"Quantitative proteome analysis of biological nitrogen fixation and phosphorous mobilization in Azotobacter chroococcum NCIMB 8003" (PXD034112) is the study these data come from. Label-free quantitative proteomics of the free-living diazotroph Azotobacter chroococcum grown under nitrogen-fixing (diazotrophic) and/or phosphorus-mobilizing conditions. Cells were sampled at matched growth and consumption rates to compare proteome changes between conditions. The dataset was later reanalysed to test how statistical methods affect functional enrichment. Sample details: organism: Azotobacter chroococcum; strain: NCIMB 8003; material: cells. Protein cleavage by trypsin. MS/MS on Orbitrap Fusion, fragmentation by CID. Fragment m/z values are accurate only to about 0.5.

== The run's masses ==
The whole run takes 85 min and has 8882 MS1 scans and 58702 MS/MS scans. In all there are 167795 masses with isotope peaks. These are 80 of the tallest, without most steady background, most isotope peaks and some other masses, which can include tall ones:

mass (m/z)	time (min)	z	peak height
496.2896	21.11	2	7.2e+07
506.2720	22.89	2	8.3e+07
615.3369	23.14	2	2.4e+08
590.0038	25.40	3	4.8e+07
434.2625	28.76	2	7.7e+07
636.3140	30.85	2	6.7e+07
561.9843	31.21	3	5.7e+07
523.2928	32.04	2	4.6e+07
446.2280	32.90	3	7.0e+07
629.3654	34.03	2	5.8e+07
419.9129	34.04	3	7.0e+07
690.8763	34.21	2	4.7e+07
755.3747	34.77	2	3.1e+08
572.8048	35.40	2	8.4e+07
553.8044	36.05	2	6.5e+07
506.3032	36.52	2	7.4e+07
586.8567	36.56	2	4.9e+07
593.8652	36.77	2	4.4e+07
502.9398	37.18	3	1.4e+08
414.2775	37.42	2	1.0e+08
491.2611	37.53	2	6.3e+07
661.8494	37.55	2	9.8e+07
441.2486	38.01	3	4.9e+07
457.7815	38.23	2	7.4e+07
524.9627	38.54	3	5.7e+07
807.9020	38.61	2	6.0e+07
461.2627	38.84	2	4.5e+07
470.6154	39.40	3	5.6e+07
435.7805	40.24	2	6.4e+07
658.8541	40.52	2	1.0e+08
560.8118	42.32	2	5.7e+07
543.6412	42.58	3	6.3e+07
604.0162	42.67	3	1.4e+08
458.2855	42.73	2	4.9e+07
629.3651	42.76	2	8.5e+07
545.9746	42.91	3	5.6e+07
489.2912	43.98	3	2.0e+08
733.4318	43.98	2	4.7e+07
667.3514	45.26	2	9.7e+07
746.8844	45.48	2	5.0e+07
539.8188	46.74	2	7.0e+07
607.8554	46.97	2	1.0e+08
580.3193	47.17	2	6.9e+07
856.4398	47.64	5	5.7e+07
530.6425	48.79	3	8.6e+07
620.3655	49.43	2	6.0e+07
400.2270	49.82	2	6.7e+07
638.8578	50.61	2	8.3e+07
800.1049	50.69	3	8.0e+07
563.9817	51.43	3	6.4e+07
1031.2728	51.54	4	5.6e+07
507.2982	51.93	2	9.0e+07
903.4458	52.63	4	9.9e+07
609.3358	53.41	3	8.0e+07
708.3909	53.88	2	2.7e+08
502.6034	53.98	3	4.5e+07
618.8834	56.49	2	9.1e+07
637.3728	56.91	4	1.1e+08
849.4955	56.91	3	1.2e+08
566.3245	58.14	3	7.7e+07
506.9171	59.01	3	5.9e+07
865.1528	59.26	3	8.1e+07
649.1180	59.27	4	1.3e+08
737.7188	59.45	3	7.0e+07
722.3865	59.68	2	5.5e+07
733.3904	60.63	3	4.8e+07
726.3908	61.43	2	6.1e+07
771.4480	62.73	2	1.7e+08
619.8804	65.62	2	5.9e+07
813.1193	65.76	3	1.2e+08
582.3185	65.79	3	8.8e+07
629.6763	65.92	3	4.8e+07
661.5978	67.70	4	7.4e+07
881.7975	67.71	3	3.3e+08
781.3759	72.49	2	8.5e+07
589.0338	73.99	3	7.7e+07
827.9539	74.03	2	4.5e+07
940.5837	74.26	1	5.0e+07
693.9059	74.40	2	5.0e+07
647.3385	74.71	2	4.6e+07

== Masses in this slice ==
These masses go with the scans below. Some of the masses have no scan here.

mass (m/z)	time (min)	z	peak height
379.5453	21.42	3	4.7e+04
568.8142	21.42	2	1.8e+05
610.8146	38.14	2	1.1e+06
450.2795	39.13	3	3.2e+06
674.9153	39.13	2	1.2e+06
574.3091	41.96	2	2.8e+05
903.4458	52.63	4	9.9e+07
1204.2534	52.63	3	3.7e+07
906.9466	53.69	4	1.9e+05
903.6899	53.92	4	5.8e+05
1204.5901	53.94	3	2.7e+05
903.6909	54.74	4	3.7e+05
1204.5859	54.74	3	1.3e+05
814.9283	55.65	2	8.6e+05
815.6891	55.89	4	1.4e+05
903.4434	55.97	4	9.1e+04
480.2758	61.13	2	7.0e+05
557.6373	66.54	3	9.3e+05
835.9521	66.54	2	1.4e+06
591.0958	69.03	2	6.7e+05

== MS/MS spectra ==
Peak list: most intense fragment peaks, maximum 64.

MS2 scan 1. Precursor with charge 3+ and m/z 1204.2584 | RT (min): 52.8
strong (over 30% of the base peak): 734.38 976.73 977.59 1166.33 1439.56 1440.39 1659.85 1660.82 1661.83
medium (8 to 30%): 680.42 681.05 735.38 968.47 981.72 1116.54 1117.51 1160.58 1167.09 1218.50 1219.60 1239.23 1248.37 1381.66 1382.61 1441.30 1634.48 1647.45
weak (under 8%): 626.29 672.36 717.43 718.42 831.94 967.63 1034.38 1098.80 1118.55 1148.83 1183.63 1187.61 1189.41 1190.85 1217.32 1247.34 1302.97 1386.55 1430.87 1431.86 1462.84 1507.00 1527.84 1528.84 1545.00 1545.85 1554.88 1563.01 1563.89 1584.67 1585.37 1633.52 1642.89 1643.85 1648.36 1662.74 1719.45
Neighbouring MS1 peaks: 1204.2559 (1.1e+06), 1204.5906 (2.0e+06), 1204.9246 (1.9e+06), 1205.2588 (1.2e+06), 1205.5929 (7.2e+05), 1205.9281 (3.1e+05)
Fragment matches: y13^2 at 680.42 | y7 at 734.38 | y7 isotope at 735.38 | y19^2 at 976.73 | y11 at 1116.54 | y11 isotope at 1117.51 | y33^3 at 1166.33 | y23^2 at 1218.50 | b23-H2O^2 at 1239.23 | y24^2 at 1247.34 | b23^2 at 1248.37 | b26^2 at 1381.66 | b27^2 at 1439.56 | b14 at 1545.00 | b15 at 1659.85 | b15 isotope at 1660.82
Putative peptide: DVLVNEYGVEGNRVDSVGYGESRPVADNATESGR
Confidence: 90%

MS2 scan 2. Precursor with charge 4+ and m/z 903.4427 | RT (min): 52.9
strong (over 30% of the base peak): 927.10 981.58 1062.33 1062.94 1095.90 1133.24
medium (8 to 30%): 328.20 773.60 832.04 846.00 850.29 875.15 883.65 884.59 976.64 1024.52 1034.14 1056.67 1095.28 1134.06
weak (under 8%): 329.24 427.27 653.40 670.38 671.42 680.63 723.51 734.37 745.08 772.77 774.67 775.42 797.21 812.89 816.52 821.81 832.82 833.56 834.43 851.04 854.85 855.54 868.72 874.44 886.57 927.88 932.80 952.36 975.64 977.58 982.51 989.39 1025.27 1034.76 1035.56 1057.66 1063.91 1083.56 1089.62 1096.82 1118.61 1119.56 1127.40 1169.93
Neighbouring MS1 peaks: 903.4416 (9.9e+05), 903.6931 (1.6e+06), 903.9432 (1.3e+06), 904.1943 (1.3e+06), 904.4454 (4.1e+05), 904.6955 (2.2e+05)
Fragment matches: b3 at 328.20 | b4 at 427.27 | b6 at 670.38 | y7 at 734.37 | y15^2 at 773.60 | y24^3 at 832.04 | b7 at 833.56 | b7 isotope at 834.43 | y17^2 at 883.65 | y27^3 at 927.10 | y19^2 at 976.64 | y28^3 at 981.58 | b9 at 989.39 | b19-H2O^2 or y29^3 at 1024.52 | y20^2 at 1034.14 | b20^2 or y30^3 at 1062.33 | y21^2 at 1083.56 | y31^3 at 1095.28 | b10 at 1118.61 | b10 isotope at 1119.56 | y32^3 at 1133.24
Putative peptide: DVLVNEYGVEGNRVDSVGYGESRPVADNATESGR
Confidence: 99%

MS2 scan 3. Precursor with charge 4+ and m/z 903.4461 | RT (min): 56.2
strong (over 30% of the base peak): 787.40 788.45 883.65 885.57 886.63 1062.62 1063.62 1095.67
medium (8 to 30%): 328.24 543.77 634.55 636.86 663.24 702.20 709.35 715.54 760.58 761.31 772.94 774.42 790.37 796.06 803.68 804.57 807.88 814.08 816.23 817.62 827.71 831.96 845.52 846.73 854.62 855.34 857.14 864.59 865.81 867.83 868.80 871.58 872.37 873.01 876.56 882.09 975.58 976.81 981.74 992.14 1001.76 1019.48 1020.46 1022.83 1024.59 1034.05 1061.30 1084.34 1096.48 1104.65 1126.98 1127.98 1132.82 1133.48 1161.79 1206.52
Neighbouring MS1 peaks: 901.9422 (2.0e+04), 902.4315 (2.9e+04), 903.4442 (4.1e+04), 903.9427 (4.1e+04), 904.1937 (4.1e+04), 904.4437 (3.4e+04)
Same precursor as scan 2, but 3 min later. Recurring here: that scan's b3, y17^2 and y31^3.
Fragment matches: b3 at 328.24 | b14^2 at 772.94 | y17^2 at 883.65 | y10 at 1019.48 | y10 isotope at 1020.46 | y31^3 at 1095.67 | y22^2 at 1161.79
Putative peptide: DVLVNEYGVEGNRVDSVGYGESRPVADNATESGR
Confidence: 90%

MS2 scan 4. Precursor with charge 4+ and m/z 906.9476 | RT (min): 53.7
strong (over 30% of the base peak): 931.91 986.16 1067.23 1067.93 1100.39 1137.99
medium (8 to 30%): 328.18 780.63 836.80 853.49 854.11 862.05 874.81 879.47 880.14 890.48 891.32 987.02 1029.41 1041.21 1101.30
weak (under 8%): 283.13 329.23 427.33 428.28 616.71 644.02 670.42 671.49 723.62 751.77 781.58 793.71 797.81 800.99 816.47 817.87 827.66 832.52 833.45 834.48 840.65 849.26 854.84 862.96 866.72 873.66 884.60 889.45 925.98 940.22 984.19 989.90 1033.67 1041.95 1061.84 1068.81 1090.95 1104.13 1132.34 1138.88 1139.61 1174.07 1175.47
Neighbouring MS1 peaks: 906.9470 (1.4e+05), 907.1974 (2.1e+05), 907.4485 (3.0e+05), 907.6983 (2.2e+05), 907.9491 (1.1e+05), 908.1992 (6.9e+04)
Fragment matches: b3 at 328.18 | b4 at 427.33 | b6 at 670.42 | b6 isotope at 671.49 | y15^2 at 780.63 | b7-NH3 at 816.47 | b7 at 833.45 | b7 isotope at 834.48 | y24^3 at 836.80 | y16^2 at 862.05 | y25^3 at 879.47 | b8 or y17^2 at 890.48 | y27^3 at 931.91 | y18^2 at 940.22 | y28^3 at 986.16 | b19^2 at 1033.67 | y20^2 at 1041.21 | y30^3 at 1067.23 | y32^3 at 1137.99 | b11 at 1175.47
Putative peptide: DVLVNEYGVEGNRVDSVGYGESR(+14.02)PVADNATESGR
Confidence: 40%
Also possible: DVLVNEYGVEGNRVDSVGYGE(+14.02)SRPVADNATESGR (prob. 30%); DVLVNEYGVEGNRVDSVGYGESRPVADNATE(+14.02)SGR (prob. 5%); DVLVNEYGVEGNRVDSVGYGESRPVAD(+14.02)NATESGR (prob. 5%)

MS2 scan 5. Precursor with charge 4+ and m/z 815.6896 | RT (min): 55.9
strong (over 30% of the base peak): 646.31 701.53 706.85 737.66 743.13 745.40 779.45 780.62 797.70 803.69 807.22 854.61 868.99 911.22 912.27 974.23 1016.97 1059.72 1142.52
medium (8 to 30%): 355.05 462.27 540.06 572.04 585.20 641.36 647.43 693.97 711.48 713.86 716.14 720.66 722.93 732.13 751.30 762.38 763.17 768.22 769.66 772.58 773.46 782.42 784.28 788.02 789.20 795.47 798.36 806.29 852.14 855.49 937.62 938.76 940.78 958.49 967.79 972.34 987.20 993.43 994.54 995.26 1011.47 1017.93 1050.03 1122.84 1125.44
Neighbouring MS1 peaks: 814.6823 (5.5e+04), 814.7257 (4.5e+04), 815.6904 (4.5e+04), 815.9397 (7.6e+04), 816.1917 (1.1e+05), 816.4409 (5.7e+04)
Fragment matches: b11^2 at 572.04 | y6 at 646.31 | y6 isotope at 647.43 | y13^2 at 693.97 | y20^3 at 706.85 | y7 at 745.40 | b8 at 784.28 | y16^2 at 854.61 | y25^3 at 868.99 | y17^2 at 911.22 | b18^2 at 937.62 | y18^2 or y28-H2O^3 at 967.79 | b19^2 at 994.54 | y19^2 at 1011.47 | y20^2 at 1059.72 | b11-NH3 at 1125.44 | b11 at 1142.52
Putative peptide: VIENAEGARTTPSIIAYSNDGEILVGQSAKR
Confidence: 99%

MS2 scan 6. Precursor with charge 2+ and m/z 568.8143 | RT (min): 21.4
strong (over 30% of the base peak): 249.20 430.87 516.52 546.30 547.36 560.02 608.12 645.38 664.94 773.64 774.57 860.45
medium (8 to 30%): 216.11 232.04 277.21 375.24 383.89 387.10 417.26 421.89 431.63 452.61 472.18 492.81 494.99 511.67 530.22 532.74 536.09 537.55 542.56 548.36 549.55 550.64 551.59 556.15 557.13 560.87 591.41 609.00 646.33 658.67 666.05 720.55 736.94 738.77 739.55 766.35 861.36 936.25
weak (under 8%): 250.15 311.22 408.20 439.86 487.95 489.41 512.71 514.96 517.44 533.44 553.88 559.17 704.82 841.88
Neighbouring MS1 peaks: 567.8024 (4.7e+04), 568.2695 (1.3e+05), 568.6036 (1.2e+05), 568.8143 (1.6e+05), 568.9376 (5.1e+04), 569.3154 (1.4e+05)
Fragment matches: a2 at 249.20 | b2 at 277.21 | y3 at 417.26 | y7^2 at 430.87 | y4 at 546.30 | prec-H2O^2 at 560.02 | b5 at 591.41 | y5 at 645.38 | y5 isotope at 646.33 | b6 at 720.55 | y6 at 773.64 | y7 at 860.45 | y7 isotope at 861.36
Putative peptide: YLSKVEQNR
Confidence: 85%

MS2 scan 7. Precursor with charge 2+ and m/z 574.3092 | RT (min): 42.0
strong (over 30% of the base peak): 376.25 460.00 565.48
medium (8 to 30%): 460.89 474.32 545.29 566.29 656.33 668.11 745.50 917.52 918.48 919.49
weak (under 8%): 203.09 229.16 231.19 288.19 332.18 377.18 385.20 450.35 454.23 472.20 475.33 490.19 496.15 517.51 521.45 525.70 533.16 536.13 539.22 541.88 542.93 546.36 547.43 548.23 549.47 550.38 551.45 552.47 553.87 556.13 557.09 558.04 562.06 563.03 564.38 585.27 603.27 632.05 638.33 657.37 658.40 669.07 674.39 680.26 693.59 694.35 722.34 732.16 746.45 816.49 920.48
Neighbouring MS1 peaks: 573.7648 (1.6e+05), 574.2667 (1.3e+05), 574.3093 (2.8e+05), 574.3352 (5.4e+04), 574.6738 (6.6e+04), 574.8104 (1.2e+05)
Fragment matches: a2 at 203.09 | b2 at 231.19 | y2 at 288.19 | b3 at 332.18 | b4-H2O at 385.20 | b5-H2O at 472.20 | y4 at 474.32 | y4 isotope at 475.33 | b5 at 490.19 | y5 at 545.29 | y5 isotope at 546.36 | prec-H2O^2 at 565.48 | b6-H2O at 585.27 | b6 at 603.27 | b7-H2O at 656.33 | b7-H2O isotope at 657.37 | y6 at 658.40 | b7 at 674.39 | y7 at 745.50 | y7 isotope at 746.45 | y8 at 816.49 | y9 at 917.52 | y9 isotope at 918.48
Putative peptide: TETASLAGELR
Confidence: 99%

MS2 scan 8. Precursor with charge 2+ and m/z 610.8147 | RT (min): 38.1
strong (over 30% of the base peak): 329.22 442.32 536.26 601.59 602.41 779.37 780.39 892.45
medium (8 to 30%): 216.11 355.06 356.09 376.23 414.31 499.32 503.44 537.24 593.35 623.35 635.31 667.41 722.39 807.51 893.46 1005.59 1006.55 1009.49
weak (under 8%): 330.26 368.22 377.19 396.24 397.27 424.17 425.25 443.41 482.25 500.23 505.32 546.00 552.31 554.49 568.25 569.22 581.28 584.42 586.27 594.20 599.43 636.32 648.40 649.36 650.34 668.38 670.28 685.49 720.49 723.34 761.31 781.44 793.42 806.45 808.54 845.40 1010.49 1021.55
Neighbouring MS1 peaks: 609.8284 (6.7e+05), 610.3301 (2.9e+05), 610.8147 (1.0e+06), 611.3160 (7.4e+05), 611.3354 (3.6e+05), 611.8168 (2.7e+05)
Fragment matches: b2 at 216.11 | b3 at 329.22 | y3 at 376.23 | a4 at 414.31 | b4 at 442.32 | b4 isotope at 443.41 | b5-NH3 at 482.25 | b5 at 499.32 | y9^2 at 503.44 | y4 at 536.26 | y4 isotope at 537.24 | b6-H2O at 568.25 | b6 at 586.27 | prec-H2O^2 at 601.59 | y5 at 635.31 | y5 isotope at 636.32 | b7-H2O at 667.41 | b7 at 685.49 | y6 at 722.39 | y6 isotope at 723.34 | y7-H2O at 761.31 | y7 at 779.37 | y7 isotope at 780.39 | b8 at 845.40 | y8 at 892.45 | y8 isotope at 893.46 | y9 at 1005.59 | y9 isotope at 1006.55
Putative peptide: SQLLGSVC(+57.02)SNR
Confidence: 99%

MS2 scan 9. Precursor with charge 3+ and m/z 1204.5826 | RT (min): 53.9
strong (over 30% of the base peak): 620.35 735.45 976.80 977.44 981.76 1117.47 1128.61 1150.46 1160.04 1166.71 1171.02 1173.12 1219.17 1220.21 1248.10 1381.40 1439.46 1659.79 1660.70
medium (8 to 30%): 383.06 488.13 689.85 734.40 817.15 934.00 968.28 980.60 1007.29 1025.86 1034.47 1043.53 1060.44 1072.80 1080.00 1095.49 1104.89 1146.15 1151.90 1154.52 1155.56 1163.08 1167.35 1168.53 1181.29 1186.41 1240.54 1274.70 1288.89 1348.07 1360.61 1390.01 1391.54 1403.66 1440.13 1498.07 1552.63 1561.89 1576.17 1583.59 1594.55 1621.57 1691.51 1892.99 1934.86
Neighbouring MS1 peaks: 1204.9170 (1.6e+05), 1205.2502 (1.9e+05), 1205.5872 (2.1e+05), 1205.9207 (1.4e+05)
Relative to scan 1, this peptide measures about 0.97 Da heavier. Recurring here: that scan's b15, b27^2, y19^2 and y33^3.
Fragment matches: y6 at 620.35 | y7 at 735.45 | y19^2 at 976.80 | y28^3 at 981.76 | y20^2 at 1034.47 | y11 at 1117.47 | y33^3 at 1166.71 | y23^2 at 1219.17 | y13 at 1360.61 | b26^2 or y27-H2O^2 at 1381.40 | y27^2 at 1390.01 | b27^2 at 1439.46 | b15 at 1659.79 | y19-H2O at 1934.86
Putative peptide: DVLVNEYGVEGNRVDSVGYGESRPVADN(+0.98)ATESGR
Confidence: 70%

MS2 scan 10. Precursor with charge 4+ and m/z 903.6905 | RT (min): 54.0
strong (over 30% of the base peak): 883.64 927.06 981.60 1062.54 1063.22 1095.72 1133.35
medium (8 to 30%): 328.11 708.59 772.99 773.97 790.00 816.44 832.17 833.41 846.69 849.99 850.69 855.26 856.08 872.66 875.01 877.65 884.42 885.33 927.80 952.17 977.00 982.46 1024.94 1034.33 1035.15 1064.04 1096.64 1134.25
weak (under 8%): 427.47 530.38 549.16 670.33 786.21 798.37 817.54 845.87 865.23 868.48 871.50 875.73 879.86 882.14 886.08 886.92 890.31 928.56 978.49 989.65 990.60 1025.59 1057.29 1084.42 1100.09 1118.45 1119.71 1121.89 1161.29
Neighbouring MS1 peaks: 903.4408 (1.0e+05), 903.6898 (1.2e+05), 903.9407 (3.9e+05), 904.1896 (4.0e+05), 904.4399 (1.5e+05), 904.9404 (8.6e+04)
Relative to scan 3, the neutral mass is about 0.98 Da heavier. Shared peaks include that scan's b3, b14^2, y17^2 and y31^3.
Fragment matches: b3 at 328.11 | y5 at 549.16 | b6 at 670.33 | b14^2 at 772.99 | b7-NH3 at 816.44 | b7-NH3 isotope at 817.54 | y24^3 or y8-H2O at 832.17 | y16^2 at 855.26 | y17-H2O^2 or y25^3 at 875.01 | y17^2 at 883.64 | b8 at 890.31 | y27^3 at 927.06 | b18^2 at 952.17 | y19^2 at 977.00 | y28^3 at 981.60 | b9 at 989.65 | y20^2 at 1034.33 | y31^3 at 1095.72 | b10 at 1118.45 | y32^3 at 1133.35
Putative peptide: DVLVNEYGVEGNRVDSVGYGESRPVADN(+0.98)ATESGR
Confidence: 90%

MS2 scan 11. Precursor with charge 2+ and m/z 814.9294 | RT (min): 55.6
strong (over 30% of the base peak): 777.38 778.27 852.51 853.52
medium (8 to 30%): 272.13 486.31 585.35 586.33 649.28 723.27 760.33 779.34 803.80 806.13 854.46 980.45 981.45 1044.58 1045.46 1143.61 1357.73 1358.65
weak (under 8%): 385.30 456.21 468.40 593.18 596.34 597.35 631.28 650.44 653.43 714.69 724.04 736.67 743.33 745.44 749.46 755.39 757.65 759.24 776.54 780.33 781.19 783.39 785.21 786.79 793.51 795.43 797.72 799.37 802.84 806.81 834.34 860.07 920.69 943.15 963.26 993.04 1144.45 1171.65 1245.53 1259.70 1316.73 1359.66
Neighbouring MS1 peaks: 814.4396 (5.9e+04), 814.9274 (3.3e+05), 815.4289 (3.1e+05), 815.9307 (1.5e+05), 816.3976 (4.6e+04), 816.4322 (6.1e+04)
Fragment matches: y2 at 272.13 | y3 at 385.30 | y4 at 456.21 | b5 at 486.31 | y5 at 585.35 | b6-H2O at 631.28 | b6 at 649.28 | b6 isotope at 650.44 | y13^2 at 723.27 | a7 at 749.46 | y7 at 755.39 | b7-NH3 at 760.33 | b7 at 777.38 | b7 isotope at 778.27 | prec-H2O^2 at 806.13 | y8 at 852.51 | y8 isotope at 853.52 | y9 at 980.45 | y9 isotope at 981.45 | b10 at 1044.58 | b10 isotope at 1045.46 | y10 at 1143.61 | y10 isotope at 1144.45 | b13 at 1357.73 | b13 isotope at 1358.65
Putative peptide: AIEGDYQPGIEAIPR
Confidence: 99%

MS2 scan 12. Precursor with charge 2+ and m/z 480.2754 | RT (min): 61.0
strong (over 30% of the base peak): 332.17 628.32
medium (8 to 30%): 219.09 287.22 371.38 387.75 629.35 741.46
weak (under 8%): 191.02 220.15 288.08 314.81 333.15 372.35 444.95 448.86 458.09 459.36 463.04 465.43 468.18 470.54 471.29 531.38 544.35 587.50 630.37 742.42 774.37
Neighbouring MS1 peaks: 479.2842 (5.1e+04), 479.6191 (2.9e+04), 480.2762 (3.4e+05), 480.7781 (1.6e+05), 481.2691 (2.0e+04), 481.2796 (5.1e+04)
Fragment matches: a2 at 191.02 | b2 at 219.09 | y6^2 at 314.81 | b3 at 332.17 | y7^2 at 371.38 | prec-H2O^2 at 471.29 | y6 at 628.32 | y6 isotope at 629.35 | y7 at 741.46 | y7 isotope at 742.42
Putative peptide: FAIPDLAGR
Confidence: 95%

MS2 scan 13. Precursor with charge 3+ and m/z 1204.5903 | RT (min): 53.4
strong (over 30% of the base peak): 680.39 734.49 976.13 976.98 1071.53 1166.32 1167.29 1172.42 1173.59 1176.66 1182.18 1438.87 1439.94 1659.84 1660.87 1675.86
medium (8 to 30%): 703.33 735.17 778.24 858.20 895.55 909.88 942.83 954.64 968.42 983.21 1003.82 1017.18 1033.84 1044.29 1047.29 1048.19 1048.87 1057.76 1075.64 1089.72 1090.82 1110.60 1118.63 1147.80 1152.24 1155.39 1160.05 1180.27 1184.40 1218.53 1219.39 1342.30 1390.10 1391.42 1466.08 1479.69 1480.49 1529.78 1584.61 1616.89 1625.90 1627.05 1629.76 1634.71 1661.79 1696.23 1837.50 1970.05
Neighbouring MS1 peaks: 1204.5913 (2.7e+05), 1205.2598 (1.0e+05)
Fragment matches: y13^2 at 680.39 | y7 at 734.49 | y19^2 at 976.13 | b19^2 or y20^2 at 1033.84 | b10 at 1118.63 | y33^3 at 1166.32 | y23^2 at 1218.53 | y27^2 at 1390.10 | b15 at 1659.84 | b15 isotope at 1660.87
Putative peptide: DVLVNEYGVEGNRVDSVGYGESRPVADNATESGR picked at isotope +1
Confidence: 45%

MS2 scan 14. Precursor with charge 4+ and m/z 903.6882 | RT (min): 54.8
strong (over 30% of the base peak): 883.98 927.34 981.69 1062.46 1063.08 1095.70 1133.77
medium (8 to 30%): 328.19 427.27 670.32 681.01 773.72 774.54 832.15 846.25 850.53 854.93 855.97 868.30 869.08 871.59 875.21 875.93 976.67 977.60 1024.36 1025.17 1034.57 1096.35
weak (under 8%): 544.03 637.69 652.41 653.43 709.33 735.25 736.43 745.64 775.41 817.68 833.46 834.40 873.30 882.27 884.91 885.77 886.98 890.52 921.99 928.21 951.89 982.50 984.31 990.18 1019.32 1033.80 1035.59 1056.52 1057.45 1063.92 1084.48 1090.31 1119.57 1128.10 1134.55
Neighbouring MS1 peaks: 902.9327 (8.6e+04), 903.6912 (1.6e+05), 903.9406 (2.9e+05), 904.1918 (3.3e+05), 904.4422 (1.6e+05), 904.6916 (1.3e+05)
The same precursor as scan 10. Shared peaks include that scan's b6, b8, b18^2, y17^2, y20^2, y27^3, y28^3 and y31^3.
Fragment matches: b3 at 328.19 | b4 at 427.27 | b6-H2O at 652.41 | b6 at 670.32 | y13^2 at 681.01 | y7 at 735.25 | b7 at 833.46 | y8 at 850.53 | y25^3 or y17-H2O^2 at 875.21 | y17^2 at 883.98 | b8 at 890.52 | y27^3 at 927.34 | b18^2 at 951.89 | y28^3 at 981.69 | y20^2 at 1034.57 | b20^2 or y30^3 at 1062.46 | y31^3 at 1095.70
Putative peptide: DVLVNEYGVEGNRVDSVGYGESRPVADN(+0.98)ATESGR
Confidence: 90%

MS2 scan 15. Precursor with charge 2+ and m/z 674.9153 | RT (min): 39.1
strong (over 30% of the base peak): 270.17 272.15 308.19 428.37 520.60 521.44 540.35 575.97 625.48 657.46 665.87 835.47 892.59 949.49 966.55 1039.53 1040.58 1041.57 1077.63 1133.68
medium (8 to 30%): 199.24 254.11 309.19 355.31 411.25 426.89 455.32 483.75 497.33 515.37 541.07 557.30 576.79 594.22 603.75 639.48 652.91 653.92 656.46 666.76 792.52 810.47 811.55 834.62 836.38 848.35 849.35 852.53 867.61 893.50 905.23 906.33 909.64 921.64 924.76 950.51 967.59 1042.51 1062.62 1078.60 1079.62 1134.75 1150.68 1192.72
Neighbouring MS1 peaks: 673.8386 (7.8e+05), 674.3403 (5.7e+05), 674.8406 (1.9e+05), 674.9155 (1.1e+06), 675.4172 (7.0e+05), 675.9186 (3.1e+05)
Fragment matches: b2 at 199.24 | y2-H2O at 254.11 | b3 at 270.17 | y2 at 272.15 | a4 at 355.31 | y3-NH3 at 411.25 | y7^2 at 426.89 | y3 at 428.37 | y8^2 at 455.32 | y9^2 at 483.75 | b6 at 497.33 | y10^2 at 540.35 | y4 at 557.30 | y11^2 at 575.97 | b7 at 594.22 | y12^2 at 625.48 | y5 at 656.46 | prec-H2O^2 at 665.87 | b9 at 792.52 | y7 at 852.53 | y8 at 909.64 | b10 at 921.64 | y9 at 966.55 | y9 isotope at 967.59 | y10-NH3 at 1062.62 | b11 at 1077.63 | b11 isotope at 1078.60 | y10 at 1079.62 | y11 at 1150.68
Putative peptide: VVALGGPVVERPR
Confidence: 99%

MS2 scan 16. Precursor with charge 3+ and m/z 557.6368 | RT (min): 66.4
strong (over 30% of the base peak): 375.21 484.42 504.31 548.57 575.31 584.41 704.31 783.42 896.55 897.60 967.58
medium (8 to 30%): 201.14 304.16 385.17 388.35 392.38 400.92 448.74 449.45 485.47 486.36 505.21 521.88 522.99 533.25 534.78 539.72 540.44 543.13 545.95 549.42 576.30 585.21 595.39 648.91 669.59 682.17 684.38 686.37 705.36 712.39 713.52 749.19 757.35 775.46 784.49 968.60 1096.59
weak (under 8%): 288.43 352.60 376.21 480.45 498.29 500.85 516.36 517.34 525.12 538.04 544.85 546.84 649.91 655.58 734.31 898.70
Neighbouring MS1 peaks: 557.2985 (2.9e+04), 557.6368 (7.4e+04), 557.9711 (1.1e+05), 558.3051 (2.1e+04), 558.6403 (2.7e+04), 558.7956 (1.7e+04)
Fragment matches: y5^2 at 288.43 | y2 at 304.16 | y6^2 at 352.60 | y3 at 375.21 | y3 isotope at 376.21 | y7^2 at 388.35 | b7^2 at 392.38 | b8^2 at 448.74 | y9^2 at 480.45 | b9^2 at 484.42 | y4 at 504.31 | y4 isotope at 505.21 | b10^2 at 548.57 | y5 at 575.31 | y5 isotope at 576.30 | b11^2 at 584.41 | b12^2 at 648.91 | b13^2 or a6 at 684.38 | y6-H2O at 686.37 | y6 at 704.31 | y6 isotope at 705.36 | b6 at 712.39 | b6 isotope at 713.52 | b14^2 at 749.19 | y7-H2O at 757.35 | y7 at 775.46 | b7 at 783.42 | b7 isotope at 784.49 | b8 at 896.55 | b8 isotope at 897.60 | b9 at 967.58 | b9 isotope at 968.60 | b10 at 1096.59
Putative peptide: IPQPYIALAEAEAER
Confidence: 99%

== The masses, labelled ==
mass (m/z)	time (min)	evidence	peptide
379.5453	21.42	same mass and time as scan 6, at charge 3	YLSKVEQNR
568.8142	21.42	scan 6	YLSKVEQNR
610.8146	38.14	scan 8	SQLLGSVC(+57.02)SNR
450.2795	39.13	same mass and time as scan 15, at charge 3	VVALGGPVVERPR
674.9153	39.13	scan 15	VVALGGPVVERPR
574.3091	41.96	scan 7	TETASLAGELR
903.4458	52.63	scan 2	DVLVNEYGVEGNRVDSVGYGESRPVADNATESGR
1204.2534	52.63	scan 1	DVLVNEYGVEGNRVDSVGYGESRPVADNATESGR
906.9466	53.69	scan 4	DVLVNEYGVEGNRVDSVGYGESR(+14.02)PVADNATESGR (site uncertain)
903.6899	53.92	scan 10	DVLVNEYGVEGNRVDSVGYGESRPVADN(+0.98)ATESGR
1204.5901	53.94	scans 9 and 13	DVLVNEYGVEGNRVDSVGYGESRPVADN(+0.98)ATESGR (uncertain)
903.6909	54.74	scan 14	DVLVNEYGVEGNRVDSVGYGESRPVADN(+0.98)ATESGR
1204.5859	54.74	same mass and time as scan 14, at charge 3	DVLVNEYGVEGNRVDSVGYGESRPVADN(+0.98)ATESGR
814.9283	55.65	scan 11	AIEGDYQPGIEAIPR
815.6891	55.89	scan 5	VIENAEGARTTPSIIAYSNDGEILVGQSAKR
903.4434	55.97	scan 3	DVLVNEYGVEGNRVDSVGYGESRPVADNATESGR
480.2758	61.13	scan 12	FAIPDLAGR
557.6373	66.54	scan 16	IPQPYIALAEAEAER
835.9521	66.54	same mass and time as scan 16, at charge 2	IPQPYIALAEAEAER
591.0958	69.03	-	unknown